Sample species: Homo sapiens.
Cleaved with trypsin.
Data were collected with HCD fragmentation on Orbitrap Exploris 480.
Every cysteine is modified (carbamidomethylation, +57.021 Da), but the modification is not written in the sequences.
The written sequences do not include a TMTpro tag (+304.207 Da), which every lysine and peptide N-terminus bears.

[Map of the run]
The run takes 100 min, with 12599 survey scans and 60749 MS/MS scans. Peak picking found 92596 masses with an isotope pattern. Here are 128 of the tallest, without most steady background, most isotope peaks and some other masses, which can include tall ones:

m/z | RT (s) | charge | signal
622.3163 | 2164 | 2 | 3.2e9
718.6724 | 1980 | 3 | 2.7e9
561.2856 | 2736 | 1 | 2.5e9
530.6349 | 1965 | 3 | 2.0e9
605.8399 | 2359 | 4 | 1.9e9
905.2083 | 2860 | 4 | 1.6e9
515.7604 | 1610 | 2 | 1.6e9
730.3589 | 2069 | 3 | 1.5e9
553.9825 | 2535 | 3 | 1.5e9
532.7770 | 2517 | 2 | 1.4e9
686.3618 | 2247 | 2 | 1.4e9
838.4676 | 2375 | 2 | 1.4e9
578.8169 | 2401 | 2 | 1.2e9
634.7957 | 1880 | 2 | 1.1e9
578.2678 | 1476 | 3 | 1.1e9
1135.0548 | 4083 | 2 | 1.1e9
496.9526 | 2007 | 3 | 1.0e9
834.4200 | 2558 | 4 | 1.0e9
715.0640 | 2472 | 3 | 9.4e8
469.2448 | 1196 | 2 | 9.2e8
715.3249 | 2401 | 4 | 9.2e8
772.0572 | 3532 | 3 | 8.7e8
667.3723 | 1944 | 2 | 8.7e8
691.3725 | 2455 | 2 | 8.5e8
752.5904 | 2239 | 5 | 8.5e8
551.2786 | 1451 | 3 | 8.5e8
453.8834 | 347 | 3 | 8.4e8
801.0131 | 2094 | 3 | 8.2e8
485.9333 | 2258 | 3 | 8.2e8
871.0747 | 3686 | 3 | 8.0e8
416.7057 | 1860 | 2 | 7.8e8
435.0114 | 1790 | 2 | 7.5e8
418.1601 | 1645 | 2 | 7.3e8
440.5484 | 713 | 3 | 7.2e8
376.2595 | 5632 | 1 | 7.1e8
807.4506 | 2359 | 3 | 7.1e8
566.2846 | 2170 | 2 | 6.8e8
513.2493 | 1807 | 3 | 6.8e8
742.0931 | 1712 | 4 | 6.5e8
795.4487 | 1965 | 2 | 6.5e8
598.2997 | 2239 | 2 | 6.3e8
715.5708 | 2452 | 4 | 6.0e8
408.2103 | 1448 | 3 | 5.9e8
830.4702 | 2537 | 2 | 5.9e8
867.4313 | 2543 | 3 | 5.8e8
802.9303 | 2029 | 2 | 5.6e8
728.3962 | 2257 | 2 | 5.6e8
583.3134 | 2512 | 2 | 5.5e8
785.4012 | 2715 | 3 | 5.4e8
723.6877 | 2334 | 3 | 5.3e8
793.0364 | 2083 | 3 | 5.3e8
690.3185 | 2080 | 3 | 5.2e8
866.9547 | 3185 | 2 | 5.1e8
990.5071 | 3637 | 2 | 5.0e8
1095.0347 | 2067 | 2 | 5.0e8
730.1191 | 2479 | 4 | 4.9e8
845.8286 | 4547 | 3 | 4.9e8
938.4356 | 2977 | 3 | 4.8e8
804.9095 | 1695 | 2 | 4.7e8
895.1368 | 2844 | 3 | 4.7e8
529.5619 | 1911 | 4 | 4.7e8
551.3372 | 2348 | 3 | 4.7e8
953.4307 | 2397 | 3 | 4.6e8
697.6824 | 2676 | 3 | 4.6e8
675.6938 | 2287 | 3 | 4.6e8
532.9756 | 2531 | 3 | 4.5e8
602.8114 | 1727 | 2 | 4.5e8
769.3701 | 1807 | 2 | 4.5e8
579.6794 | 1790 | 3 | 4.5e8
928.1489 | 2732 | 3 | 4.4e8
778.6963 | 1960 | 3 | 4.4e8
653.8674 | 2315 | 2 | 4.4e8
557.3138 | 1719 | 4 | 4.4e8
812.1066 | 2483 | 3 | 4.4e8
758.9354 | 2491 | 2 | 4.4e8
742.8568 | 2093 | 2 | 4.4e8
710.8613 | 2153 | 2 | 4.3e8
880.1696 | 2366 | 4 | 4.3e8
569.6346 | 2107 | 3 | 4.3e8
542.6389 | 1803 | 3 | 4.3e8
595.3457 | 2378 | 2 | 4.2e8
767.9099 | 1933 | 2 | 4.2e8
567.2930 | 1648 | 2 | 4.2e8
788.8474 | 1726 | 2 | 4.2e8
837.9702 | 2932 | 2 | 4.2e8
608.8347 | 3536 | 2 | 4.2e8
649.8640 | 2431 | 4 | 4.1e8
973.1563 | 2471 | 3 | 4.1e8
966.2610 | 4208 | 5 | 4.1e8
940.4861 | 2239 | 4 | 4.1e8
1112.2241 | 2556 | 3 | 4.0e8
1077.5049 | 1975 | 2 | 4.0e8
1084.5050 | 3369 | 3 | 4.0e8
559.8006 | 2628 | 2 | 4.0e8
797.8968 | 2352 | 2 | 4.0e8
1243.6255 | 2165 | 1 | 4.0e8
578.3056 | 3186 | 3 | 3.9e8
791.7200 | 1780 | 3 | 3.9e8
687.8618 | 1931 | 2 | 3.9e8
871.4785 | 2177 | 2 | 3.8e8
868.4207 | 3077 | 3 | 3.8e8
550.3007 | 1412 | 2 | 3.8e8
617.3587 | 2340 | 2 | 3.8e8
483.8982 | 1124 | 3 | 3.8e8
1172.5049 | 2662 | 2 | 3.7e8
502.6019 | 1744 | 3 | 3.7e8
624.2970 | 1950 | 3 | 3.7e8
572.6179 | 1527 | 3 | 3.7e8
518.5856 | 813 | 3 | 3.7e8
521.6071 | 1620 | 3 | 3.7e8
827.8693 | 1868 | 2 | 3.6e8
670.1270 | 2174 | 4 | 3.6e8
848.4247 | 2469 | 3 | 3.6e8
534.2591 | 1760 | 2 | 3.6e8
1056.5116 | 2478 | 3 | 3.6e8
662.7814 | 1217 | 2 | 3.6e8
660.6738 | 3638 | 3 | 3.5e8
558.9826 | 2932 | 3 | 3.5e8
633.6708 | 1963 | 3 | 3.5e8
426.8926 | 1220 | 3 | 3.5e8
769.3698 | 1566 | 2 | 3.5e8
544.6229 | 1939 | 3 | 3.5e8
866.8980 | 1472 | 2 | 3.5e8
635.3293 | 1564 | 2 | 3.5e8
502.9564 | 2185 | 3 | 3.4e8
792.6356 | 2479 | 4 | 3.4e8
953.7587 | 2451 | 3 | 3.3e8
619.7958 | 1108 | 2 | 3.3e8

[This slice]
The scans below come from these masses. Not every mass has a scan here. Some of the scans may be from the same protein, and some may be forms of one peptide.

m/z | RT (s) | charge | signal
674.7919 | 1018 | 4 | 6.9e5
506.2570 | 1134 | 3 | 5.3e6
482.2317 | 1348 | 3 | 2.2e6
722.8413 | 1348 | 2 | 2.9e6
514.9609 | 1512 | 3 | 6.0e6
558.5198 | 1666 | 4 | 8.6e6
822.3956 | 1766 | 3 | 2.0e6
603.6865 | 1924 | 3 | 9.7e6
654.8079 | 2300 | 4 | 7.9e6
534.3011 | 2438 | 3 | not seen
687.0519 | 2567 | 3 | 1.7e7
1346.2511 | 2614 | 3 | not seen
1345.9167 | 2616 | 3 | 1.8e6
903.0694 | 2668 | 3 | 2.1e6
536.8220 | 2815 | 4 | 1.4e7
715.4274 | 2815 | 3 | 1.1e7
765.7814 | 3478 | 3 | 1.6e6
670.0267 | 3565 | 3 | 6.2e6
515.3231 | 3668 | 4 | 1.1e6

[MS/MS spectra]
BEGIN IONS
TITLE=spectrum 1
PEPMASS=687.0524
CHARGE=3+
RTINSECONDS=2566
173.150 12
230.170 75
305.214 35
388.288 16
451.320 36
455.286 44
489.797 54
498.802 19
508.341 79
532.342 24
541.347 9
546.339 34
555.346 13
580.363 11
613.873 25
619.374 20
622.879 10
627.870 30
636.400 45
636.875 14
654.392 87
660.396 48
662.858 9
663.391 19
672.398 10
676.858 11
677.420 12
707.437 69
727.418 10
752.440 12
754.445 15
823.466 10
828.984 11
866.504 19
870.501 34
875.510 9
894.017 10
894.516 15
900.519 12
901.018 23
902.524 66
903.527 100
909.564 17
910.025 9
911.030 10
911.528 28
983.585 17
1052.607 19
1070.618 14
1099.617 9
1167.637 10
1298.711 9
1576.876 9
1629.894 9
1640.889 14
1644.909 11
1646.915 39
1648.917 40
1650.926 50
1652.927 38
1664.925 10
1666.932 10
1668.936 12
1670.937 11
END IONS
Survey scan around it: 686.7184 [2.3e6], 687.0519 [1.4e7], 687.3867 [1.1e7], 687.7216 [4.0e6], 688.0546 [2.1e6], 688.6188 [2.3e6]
Peak annotations: y1 +K 451.32, y2 +G 508.34, y3 +Q 636.40, y4 +A 707.44, y5 +Y 870.50, y6 +L 983.59, b3 +GKD 909.56, b3 2+ 455.29, b6 2+ +S[+79.9663]LY 676.86, y3-NH3 619.37, y7-H3PO4 1052.61, y8-H3PO4 1167.64, b4-H3PO4 2+ 489.80, b5-H3PO4 2+ 546.34, b6-H3PO4 2+ 627.87, b7-H3PO4 2+ 663.39, b8-H3PO4 2+ 727.42, p-H3PO4 3+ 654.39, cleaved tag 305.21
Sequences that fit:
1. GKDS[+79.9663]LYAQGK (0.99)

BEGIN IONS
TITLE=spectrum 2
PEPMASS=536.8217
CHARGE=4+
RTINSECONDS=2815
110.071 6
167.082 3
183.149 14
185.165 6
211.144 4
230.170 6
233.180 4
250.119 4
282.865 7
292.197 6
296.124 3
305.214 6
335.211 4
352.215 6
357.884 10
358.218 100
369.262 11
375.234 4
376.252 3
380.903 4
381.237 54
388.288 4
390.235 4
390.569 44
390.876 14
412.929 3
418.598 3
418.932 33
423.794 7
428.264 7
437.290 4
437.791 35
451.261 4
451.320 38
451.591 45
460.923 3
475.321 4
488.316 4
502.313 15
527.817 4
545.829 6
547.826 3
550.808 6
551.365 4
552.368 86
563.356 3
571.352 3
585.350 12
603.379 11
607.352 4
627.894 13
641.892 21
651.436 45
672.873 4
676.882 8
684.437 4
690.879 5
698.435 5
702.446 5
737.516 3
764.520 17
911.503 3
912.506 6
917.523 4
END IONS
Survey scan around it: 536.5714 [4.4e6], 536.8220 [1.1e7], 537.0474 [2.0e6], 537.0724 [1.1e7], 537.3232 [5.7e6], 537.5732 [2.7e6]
Peak annotations: y1 +K 451.32, y2 +T 552.37, y3 +V 651.44, y4 +L 764.52, b1 +K 737.52, b1 2+ 369.26, b2 2+ +H 437.79, b2 3+ 292.20, b3 2+ +E 502.31, b3 3+ 335.21, b4 3+ +S[+79.9663] 390.88, b6 2+ +PL 690.88, b6 3+ 460.92, b5-H3PO4 2+ 585.35, b6-H3PO4 2+ 641.89, b7-H3PO4 2+ 698.44, Imm-H 110.07, cleaved tag 305.21
Sequences that fit:
1. KHES[+79.9663]PLLVTK (0.99)

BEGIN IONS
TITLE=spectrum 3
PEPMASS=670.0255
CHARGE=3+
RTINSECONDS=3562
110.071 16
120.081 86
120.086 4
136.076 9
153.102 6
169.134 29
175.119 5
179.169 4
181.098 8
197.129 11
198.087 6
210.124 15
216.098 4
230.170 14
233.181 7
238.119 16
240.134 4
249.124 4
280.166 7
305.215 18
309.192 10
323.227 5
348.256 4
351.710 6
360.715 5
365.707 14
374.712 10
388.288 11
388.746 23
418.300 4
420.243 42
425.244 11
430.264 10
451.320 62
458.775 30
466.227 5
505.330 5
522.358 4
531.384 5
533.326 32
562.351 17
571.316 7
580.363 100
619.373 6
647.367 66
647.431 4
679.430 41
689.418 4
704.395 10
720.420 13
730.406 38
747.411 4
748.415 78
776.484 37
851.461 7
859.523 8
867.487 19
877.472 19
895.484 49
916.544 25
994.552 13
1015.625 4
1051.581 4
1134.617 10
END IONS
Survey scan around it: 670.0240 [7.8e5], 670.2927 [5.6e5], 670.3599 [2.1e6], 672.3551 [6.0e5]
Peak annotations: y1 +K 451.32, y2 +E 580.36, y3 +V 679.43, y4 +P 776.48, y4 2+ 388.75, b1 +D 420.24, b2 +I 533.33, b3 +N 647.37, b4 +T 748.42, b5 +F 895.48, b6 +V 994.55, b7 +G 1051.58, y2-H2O 562.35, y5-H3PO4 859.52, y5-H3PO4 2+ 430.26, y6-H3PO4 916.54, y6-H3PO4 2+ 458.78, b4-H2O 730.41, b5-H2O 877.47, b8-H3PO4 1134.62, a2 505.33, a3 619.37, a4 720.42, a5 867.49, internal PV-CO 169.13, internal PV 197.13, internal NT-H2O 198.09, internal NT 216.10, internal TF 249.12, Imm-F 120.08, cleaved tag 305.22
Sequences that fit:
1. DINTFVGT[+79.9663]PVEK (0.99)

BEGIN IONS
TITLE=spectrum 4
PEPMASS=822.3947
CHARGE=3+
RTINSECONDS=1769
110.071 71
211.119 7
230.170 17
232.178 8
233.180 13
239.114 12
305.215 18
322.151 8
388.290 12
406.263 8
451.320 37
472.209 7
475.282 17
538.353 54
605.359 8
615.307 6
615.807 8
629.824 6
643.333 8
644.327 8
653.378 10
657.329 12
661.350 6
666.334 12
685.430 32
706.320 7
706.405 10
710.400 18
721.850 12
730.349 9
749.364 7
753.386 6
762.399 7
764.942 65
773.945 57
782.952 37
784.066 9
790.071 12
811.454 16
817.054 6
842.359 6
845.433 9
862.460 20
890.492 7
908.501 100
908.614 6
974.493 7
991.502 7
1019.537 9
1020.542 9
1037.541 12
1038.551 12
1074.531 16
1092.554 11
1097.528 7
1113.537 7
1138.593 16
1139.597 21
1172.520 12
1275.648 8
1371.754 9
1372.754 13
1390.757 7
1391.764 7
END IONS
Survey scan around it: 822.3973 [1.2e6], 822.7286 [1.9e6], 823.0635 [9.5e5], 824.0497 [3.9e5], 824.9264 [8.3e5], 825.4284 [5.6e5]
Peak annotations: y1 +K 451.32, y2 +S 538.35, y3 +D 653.38, y4 +G 710.40, y5 +T 811.45, y6 +P 908.50, y7 +E 1037.54, y8 +T 1138.59, y9 +H 1275.65, b1 +T 406.26, y6-H2O 890.49, y7-H2O 1019.54, b2-H3PO4 475.28, b4-H3PO4 661.35, b5-H3PO4 762.40, b5-H2O 842.36, b7-H3PO4 991.50, b8-H3PO4 1092.55, b8-H2O 1172.52, b9-H3PO4 2+ 615.31, b11-H3PO4 2+ 730.35, internal TH-CO 211.12, internal TH 239.11, Imm-H 110.07, cleaved tag 305.22, b9-H3PO4 2+ M+1 615.81, y7-H2O M+1 1020.54, y7 M+1 1038.55, y8 M+1 1139.60
Sequences that fit:
1. TS[+79.9663]GETTQTHTEPTGDSK (0.95)

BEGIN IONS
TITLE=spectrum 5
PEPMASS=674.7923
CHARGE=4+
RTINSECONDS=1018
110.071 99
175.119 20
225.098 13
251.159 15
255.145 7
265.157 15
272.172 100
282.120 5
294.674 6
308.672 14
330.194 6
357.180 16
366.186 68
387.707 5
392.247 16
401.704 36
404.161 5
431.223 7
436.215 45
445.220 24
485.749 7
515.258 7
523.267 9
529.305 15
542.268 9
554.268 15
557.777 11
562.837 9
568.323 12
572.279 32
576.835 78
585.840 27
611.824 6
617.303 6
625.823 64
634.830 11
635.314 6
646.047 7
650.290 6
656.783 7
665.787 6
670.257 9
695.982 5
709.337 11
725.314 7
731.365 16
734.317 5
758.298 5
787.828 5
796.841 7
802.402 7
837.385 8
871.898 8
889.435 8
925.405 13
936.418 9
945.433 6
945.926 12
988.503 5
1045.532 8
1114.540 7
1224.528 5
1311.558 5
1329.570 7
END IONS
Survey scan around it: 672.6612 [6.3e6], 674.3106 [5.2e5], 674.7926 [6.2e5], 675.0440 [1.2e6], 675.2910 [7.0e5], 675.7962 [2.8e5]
Peak annotations: y1 +R 175.12, y2 +P 272.17, y6 670.26, y7 2+ +H 404.16, b1 +S 392.25, b2 +H 529.31, b2 2+ 265.16, b3 2+ +S 308.67, b4 +D 731.37, b4 2+ 366.19, b5 +A 802.40, b5 2+ 401.70, b6 +S 889.44, b6 2+ 445.22, b7 +V 988.50, b8 +G 1045.53, b8 2+ 523.27, b10 2+ +SH 635.31, b14 2+ 837.39, b16 2+ +SE 945.43, y2-NH3 255.15, y5-H3PO4 515.26, y6-H3PO4 572.28, y7-H3PO4 709.34, y9-H3PO4 925.41, y13-H3PO4 1329.57, b4-H2O 2+ 357.18, b6-H2O 2+ 436.22, b7-H2O 2+ 485.75, b9-H2O 1114.54, b9-H2O 2+ 557.78, b15-H2O 2+ 871.90, b16-H2O 2+ 936.42, internal HS 225.10, internal GSH 282.12, Imm-H 110.07, b16 2+ M+1 945.93
Sequences that fit:
1. SHSDASVGSHSSTESEHGSSS[+79.9663]PR (0.85)
2. SHSDASVGSHSSTESEHGSS[+79.9663]SPR (0.05)
3. SHSDASVGSHSSTESEHGS[+79.9663]SSPR (0.05)
The fragments leave the site open.

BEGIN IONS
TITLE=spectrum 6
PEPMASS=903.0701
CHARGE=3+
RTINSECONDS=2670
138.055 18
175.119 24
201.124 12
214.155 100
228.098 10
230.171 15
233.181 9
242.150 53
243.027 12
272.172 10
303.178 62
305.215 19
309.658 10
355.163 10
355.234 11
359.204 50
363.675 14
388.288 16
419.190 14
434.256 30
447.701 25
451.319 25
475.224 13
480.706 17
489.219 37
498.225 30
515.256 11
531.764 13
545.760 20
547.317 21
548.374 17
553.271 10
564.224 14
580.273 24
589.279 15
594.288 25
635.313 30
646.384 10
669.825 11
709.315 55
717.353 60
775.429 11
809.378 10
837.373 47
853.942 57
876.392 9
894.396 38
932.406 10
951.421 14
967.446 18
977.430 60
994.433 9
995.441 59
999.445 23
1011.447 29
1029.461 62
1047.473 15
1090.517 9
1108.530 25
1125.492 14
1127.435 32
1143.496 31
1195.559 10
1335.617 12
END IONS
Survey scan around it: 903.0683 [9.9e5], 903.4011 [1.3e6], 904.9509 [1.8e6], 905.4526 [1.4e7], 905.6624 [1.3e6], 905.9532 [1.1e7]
Peak annotations: y1 +R 175.12, y3 +PS 359.20, y10 1127.44, y10 2+ 564.22, b1 +E 434.26, b2 +C 594.29, b3 +D 709.32, b4 +Q 837.37, b5 +G 894.40, b6 +T 995.44, b7 +L 1108.53, b8 +S 1195.56, y5-H3PO4 515.26, y9-H3PO4 932.41, y10-H3PO4 1029.46, y11-H3PO4 1143.50, b5-H2O 876.39, b6-H2O 977.43, b7-H2O 1090.52, b10-H2O 1335.62, a4 809.38, a6 967.45, cleaved tag 305.22
Sequences that fit:
1. ECDQGTLSASLNPSNSESS[+79.9663]PSR (0.75)
2. ECDQGTLSASLNPSNSES[+79.9663]SPSR (0.20)
The fragments leave the site open.

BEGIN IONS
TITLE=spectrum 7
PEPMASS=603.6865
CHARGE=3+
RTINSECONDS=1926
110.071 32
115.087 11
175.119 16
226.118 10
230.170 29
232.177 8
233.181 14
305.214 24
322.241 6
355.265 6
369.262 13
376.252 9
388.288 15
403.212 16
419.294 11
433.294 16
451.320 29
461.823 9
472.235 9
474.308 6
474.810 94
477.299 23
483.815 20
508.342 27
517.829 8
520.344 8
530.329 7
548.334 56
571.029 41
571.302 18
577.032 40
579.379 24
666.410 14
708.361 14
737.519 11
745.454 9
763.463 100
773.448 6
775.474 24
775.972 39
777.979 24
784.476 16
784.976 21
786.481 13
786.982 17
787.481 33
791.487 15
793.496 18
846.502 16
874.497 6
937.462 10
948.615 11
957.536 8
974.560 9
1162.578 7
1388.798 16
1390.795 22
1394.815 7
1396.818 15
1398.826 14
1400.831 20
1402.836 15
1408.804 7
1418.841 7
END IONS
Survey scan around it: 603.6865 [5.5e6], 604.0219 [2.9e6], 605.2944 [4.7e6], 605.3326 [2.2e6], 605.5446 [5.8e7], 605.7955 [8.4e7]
Peak annotations: y1 +K 451.32, y2 +G 508.34, y3 +A 579.38, y4 +S 666.41, y5 +P 763.46, b1 +K 737.52, b1 2+ 369.26, b2 2+ +Q 433.29, y5-H2O 745.45, y6-H3PO4 846.50, y7-H3PO4 974.56, b3-H3PO4 948.62, b3-H3PO4 2+ 474.81, p-H3PO4 3+ 571.03, cleaved tag 305.21
Sequences that fit:
1. KQT[+79.9663]PSAGK (0.99)

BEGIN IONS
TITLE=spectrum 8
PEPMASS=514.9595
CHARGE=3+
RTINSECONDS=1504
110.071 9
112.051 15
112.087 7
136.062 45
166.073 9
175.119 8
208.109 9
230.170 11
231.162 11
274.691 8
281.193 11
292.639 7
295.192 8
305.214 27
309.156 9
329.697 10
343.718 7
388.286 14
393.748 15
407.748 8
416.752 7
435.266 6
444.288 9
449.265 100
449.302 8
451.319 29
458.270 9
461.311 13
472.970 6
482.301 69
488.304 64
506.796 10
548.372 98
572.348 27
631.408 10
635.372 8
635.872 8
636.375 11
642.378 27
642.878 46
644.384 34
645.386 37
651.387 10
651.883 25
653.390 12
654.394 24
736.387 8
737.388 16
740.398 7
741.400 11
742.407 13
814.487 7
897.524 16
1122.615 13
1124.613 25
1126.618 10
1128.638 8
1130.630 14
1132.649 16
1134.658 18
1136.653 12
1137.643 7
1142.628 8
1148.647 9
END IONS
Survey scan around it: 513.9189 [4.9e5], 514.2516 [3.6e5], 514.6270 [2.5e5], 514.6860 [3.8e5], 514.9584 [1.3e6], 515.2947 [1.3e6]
Peak annotations: y1 +K 451.32, y2 +P 548.37, y2 2+ 274.69, b1 +R 461.31, b1 2+ 231.16, b2 2+ +Q 295.19, b3 2+ +P 343.72, b4 +Q 814.49, b4 2+ 407.75, y3-H3PO4 631.41, b2-NH3 572.35, b5-H3PO4 897.52, b5-H3PO4 2+ 449.27, p-H3PO4 3+ 482.30, Imm-R-NH3 112.09, cleaved tag 305.21
Sequences that fit:
1. RQPQT[+79.9663]PK (0.99)

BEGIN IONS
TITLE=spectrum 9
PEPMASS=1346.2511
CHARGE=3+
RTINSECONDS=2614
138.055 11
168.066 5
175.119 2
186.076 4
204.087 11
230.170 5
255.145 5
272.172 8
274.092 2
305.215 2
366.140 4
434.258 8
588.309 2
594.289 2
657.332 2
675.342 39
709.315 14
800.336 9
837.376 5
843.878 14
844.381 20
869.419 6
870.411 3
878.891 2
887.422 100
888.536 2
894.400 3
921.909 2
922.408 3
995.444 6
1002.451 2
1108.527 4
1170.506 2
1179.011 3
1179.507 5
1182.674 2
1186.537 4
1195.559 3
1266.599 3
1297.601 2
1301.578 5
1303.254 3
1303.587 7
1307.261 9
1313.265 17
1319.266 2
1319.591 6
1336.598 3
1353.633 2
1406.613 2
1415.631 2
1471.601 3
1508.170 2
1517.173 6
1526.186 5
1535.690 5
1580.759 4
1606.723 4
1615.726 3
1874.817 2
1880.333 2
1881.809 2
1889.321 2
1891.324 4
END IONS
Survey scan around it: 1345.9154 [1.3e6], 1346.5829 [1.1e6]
Peak annotations: y1 +R 175.12, y2 +P 272.17, y5 +TSQ 588.31, y6 +S 675.34, y8 +PD 887.42, y9 +D 1002.45, y11 +PS 1186.54, y15 2+ 843.88, b1 +E 434.26, b2 +C 594.29, b3 +D 709.32, b4 +Q 837.38, b5 +G 894.40, b6 +T 995.44, b7 +L 1108.53, b8 +S 1195.56, b9 +A 1266.60, b10 +S 1353.63, b12 +LN 1580.76, y2-NH3 255.15, y6-H2O 657.33, y8-H2O 869.42, y17-H3PO4 2+ 921.91, y22-H3PO4 2+ 1179.01, b10-NH3 1336.60, cleaved tag 305.22, y15 2+ M+1 844.38, y17-H3PO4 2+ M+1 922.41, y22-H3PO4 2+ M+1 1179.51
Sequences that fit:
1. ECDQGTLSASLNPSNSESS[+79.9663]PSRCPSDPDSTSQPR at M+2 (0.80)
2. ECDQGTLSASLNPSNSES[+79.9663]SPSRCPSDPDSTSQPR at M+2 (0.15)
The fragments leave the site open.

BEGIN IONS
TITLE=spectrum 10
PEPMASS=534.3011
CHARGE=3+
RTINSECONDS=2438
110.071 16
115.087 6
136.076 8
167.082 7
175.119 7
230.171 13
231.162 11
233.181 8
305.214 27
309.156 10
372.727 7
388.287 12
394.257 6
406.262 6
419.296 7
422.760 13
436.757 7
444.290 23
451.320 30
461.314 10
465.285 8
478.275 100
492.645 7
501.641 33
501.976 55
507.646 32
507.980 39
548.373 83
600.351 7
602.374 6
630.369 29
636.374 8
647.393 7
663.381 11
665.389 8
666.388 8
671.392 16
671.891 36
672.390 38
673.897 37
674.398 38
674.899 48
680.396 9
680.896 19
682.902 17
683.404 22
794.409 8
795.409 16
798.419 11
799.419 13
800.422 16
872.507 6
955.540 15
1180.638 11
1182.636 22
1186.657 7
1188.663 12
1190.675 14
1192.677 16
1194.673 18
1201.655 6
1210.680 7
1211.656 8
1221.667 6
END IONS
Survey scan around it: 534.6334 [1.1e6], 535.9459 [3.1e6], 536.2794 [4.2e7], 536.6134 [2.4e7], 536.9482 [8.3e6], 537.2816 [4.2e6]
Peak annotations: y1 +K 451.32, y2 +P 548.37, b1 +R 461.31, b1 2+ 231.16, b2 +W 647.39, b3 2+ +P 372.73, b4 +Q 872.51, b4 2+ 436.76, b2-NH3 630.37, b5-H3PO4 955.54, b5-H3PO4 2+ 478.28, p-H3PO4 3+ 501.64, cleaved tag 305.21, p-H3PO4 3+ M+1 501.98
Sequences that fit:
1. RWPQT[+79.9663]PK (0.99)

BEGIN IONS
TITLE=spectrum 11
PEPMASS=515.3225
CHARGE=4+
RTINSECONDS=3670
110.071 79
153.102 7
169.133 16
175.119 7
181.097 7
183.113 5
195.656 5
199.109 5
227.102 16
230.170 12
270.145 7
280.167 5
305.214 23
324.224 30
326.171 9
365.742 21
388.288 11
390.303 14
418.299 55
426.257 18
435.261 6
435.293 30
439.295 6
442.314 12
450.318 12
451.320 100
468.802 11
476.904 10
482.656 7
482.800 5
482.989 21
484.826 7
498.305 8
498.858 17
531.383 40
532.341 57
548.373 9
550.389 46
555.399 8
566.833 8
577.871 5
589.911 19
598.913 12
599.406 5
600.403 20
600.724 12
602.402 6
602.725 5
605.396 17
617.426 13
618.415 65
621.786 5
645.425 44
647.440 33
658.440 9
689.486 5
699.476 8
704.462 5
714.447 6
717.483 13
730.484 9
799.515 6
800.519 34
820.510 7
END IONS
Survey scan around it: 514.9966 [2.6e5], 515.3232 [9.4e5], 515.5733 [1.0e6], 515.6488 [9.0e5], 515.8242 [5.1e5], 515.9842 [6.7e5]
Peak annotations: y1 +K 451.32, y2 2+ +K 442.31, y3 2+ +I 498.86, y4 2+ +I 555.40, b1 +L 418.30, b2 +N 532.34, b3 +I 645.43, y5-H3PO4 2+ 589.91, y6-H3PO4 2+ 658.44, b5-H3PO4 2+ 426.26, b6-H3PO4 2+ 482.80, a1 390.30, a3 617.43, Imm-H 110.07, cleaved tag 305.21
Sequences that fit:
1. LNIHS[+79.9663]IIKK (0.99)

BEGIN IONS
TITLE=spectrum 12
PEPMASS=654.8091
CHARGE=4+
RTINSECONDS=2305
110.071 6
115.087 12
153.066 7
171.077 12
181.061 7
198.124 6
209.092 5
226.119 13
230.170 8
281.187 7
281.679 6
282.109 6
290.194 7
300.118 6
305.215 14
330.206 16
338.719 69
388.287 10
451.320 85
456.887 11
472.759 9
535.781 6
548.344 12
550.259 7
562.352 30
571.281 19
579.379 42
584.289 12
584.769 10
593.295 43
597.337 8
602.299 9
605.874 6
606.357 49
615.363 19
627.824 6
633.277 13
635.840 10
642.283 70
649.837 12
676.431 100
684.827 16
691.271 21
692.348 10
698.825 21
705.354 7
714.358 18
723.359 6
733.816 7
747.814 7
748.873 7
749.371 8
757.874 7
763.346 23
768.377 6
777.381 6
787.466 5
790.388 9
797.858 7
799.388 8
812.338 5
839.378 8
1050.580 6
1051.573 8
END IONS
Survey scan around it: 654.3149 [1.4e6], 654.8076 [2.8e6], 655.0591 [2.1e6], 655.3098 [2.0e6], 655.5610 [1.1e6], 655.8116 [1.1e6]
Peak annotations: y1 +K 451.32, y2 +Q 579.38, y2 2+ 290.19, y3 +P 676.43, y3 2+ 338.72, b2 +SR 548.34, b7 2+ 550.26, b9 2+ +S[+79.9663]D 691.27, b10 2+ +I 747.81, b11 2+ +E 812.34, y2-NH3 562.35, y2-NH3 2+ 281.68, y3-NH3 2+ 330.21, y4-H2O 787.47, b6-H3PO4 2+ 472.76, b8-H3PO4 2+ 584.77, b9-H3PO4 2+ 642.28, b10-H3PO4 2+ 698.83, b11-H3PO4 2+ 763.35, internal PQ-CO 198.12, internal PQ 226.12, cleaved tag 305.22
Sequences that fit:
1. SRPTS[+79.9663]EGS[+79.9663]DIESTEPQK (0.70)
2. SRPT[+79.9663]SEGS[+79.9663]DIESTEPQK (0.25)
The fragments leave the site open.

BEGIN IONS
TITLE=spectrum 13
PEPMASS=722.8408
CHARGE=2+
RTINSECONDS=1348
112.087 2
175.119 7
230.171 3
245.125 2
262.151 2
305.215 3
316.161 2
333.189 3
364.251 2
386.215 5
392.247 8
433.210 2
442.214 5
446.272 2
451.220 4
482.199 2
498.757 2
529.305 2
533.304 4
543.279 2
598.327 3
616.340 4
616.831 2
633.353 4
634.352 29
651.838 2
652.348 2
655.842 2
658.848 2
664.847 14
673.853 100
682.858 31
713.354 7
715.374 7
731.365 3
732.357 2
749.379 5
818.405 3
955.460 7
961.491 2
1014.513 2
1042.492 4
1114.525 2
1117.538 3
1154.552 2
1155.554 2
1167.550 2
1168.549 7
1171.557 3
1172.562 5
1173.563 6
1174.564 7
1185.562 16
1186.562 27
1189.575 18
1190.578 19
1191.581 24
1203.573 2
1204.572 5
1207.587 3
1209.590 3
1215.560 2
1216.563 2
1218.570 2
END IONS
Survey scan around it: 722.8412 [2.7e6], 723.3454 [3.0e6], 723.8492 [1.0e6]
Peak annotations: y1 +R 175.12, y2 +S 262.15, y3 +A 333.19, y4 +I 446.27, y5 +S 533.30, y6 +T 634.35, y7 +D 749.38, b1 +S 392.25, b2 +H 529.31, y2-NH3 245.13, y3-NH3 316.16, y6-H2O 616.34, y7-H2O 731.37, y7-NH3 732.36, y8-H3PO4 818.41, y9-H3PO4 955.46, b3-H3PO4 598.33, b4-H3PO4 713.35, b6-H3PO4 2+ 451.22, b7-H3PO4 1014.51, b8-H3PO4 2+ 543.28, a1 364.25, p-H3PO4 2+ 673.85, Imm-R-NH3 112.09, cleaved tag 305.22
Sequences that fit:
1. SHS[+79.9663]DTSIASR (0.99)

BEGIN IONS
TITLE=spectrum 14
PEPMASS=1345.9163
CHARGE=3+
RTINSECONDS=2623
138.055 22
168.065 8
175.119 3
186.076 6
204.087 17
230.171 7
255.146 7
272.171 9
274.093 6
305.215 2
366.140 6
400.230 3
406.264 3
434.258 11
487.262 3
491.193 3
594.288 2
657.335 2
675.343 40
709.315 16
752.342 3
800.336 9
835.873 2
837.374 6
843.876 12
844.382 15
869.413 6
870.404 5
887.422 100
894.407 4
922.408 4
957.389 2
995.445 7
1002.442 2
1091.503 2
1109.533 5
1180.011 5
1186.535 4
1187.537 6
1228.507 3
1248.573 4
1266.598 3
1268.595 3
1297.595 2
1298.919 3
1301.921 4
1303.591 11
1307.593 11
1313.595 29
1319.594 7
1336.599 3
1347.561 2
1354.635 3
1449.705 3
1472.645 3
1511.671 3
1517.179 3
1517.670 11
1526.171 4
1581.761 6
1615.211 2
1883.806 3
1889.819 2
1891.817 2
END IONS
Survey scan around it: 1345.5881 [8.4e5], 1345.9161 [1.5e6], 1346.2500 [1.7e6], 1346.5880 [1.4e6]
Peak annotations: y1 +R 175.12, y2 +P 272.17, y3 +Q 400.23, y4 +S 487.26, y6 +ST 675.34, y8 +PD 887.42, y9 +D 1002.44, y11 +PS 1186.54, y15 2+ 843.88, b1 +E 434.26, b2 +C 594.29, b3 +D 709.32, b4 +Q 837.37, b6 +GT 995.45, b9 +LSA 1266.60, y2-NH3 255.15, y6-H2O 657.34, y8-H2O 869.41, y8-NH3 870.40, b7-NH3 1091.50, b10-NH3 1336.60, a1 406.26, cleaved tag 305.22, y15 2+ M+1 844.38, y11 M+1 1187.54
Sequences that fit:
1. ECDQGTLSASLNPSNSESS[+79.9663]PSRCPSDPDSTSQPR at M+1 (0.55)
2. ECDQGTLSASLNPSNS[+79.9663]ESSPSRCPSDPDSTSQPR at M+1 (0.10)
3. ECDQGTLSASLNPS[+79.9663]NSESSPSRCPSDPDSTSQPR at M+1 (0.10)
4. ECDQGTLSASLNPSNSES[+79.9663]SPSRCPSDPDSTSQPR at M+1 (0.05)
5. none of these (0.20)
The fragments leave the site open.

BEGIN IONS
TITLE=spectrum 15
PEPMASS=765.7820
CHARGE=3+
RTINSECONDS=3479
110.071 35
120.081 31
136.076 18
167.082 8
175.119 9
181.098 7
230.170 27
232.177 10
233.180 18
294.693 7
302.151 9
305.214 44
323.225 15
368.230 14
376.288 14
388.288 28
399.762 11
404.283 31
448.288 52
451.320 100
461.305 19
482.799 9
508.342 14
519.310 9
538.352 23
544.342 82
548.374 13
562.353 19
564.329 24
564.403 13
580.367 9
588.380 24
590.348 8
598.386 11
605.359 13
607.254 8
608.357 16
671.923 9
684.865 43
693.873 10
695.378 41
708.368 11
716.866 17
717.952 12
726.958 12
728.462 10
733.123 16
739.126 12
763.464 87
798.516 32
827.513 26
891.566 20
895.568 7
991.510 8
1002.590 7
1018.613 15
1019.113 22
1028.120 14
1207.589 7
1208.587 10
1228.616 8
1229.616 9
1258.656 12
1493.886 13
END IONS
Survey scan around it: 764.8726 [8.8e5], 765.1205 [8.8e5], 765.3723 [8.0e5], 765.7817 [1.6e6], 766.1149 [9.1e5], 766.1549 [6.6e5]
Peak annotations: y1 +K 451.32, y2 +S 538.35, y4 +PQ 763.46, y5 2+ +K 598.39, y6 2+ +F 671.92, y7 2+ +I 728.46, y9 2+ +PT 827.51, b1 +V 404.28, b2 +G 461.31, b3-H3PO4 544.34, b7-H3PO4 1002.59, b8-H3PO4 2+ 717.95, a1 376.29, p-H3PO4 3+ 733.12, internal PTIFK 891.57, Imm-F 120.08, cleaved tag 305.21
Sequences that fit:
1. VGT[+79.9663]PTIFKPQSK (0.85)
2. VGTPT[+79.9663]IFKPQSK (0.10)
The fragments leave the site open.

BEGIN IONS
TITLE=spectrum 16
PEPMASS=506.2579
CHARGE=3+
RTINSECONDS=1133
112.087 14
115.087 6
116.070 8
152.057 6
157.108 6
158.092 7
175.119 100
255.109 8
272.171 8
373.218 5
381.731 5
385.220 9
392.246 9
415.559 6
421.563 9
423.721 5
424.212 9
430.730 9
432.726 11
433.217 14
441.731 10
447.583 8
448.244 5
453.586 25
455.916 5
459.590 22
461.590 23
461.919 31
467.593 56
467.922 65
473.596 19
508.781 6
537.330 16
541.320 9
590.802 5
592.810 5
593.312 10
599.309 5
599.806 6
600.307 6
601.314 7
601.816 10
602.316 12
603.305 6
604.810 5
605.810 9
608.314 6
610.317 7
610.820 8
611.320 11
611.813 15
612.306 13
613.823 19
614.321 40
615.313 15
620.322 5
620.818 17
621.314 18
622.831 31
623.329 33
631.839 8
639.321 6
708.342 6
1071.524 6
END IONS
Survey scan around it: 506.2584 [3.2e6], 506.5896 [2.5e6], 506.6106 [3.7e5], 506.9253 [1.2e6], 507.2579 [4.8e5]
Peak annotations: y1 +R 175.12, b1 +S 392.25, b7 2+ 614.32, y1-H2O 157.11, y1-NH3 158.09, y3-H2O 385.22, y4-H2O 541.32, b4-H3PO4 2+ 373.22, b5-H3PO4 2+ 430.73, b6-H3PO4 2+ 508.78, b7-NH3 2+ 605.81, b8-H3PO4 2+ 622.83, p-H3PO4 3+ 473.60, Imm-R-NH3 112.09, b8-H3PO4 2+ M+1 623.33
Sequences that fit:
1. SQS[+79.9663]RDRLDR (0.90)

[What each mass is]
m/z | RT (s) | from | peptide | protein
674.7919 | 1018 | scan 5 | SHSDASVGSHSSTESEHGSSS[+79.9663]PR (site uncertain) | DNMBP
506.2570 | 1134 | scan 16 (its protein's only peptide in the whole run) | SQS[+79.9663]RDRLDR | GAS2L1 (rests on one peptide)
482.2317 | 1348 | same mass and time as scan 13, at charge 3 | SHS[+79.9663]DTSIASR | RUBCN
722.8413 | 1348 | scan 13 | SHS[+79.9663]DTSIASR | RUBCN
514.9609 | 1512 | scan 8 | RQPQT[+79.9663]PK | MKI67
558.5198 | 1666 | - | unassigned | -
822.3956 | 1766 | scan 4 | TS[+79.9663]GETTQTHTEPTGDSK | MKI67
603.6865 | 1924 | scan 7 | KQT[+79.9663]PSAGK | MKI67
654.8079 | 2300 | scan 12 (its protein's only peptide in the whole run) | SRPTS[+79.9663]EGS[+79.9663]DIESTEPQK (site uncertain) | LARP7 (rests on one peptide)
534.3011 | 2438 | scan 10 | RWPQT[+79.9663]PK | MKI67
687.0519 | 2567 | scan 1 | GKDS[+79.9663]LYAQGK | RPL36A
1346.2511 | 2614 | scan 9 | ECDQGTLSASLNPSNSESS[+79.9663]PSRCPSDPDSTSQPR at M+2 (site uncertain) | DNMBP
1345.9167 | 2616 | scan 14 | ECDQGTLSASLNPSNSESS[+79.9663]PSRCPSDPDSTSQPR at M+1 (uncertain) | DNMBP, if the peptide is right
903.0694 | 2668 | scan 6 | ECDQGTLSASLNPSNSESS[+79.9663]PSR (site uncertain) | DNMBP
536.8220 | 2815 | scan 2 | KHES[+79.9663]PLLVTK | RUBCN
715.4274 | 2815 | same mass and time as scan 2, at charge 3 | KHES[+79.9663]PLLVTK | RUBCN
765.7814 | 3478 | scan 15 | VGT[+79.9663]PTIFKPQSK (site uncertain) | MKI67
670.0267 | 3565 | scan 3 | DINTFVGT[+79.9663]PVEK | MKI67
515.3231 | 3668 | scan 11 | LNIHS[+79.9663]IIKK | DNMBP

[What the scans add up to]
- Scans 2 and 13: 2 peptides of Run domain Beclin-1-interacting and cysteine-rich domain-containing protein (RUBCN, Q92622). These scans cover residues 194-203 and 408-417 of its 972 residues.
- Scans 3, 4, 7, 8, 10 and 15: 6 peptides of Proliferation marker protein Ki-67 (MKI67, P46013). These scans cover residues 1773-1780, 1916-1927, 2229-2240, 2301-2307, 2422-2428 and 2504-2520 of its 3256 residues.
- Scans 5, 6, 9 and 11: 4 peptides of Dynamin-binding protein (DNMBP, Q6XZF7). These scans cover residues 992-1000, 1351-1373 and 1412-1445 of its 1577 residues. Scan 14 may belong here too.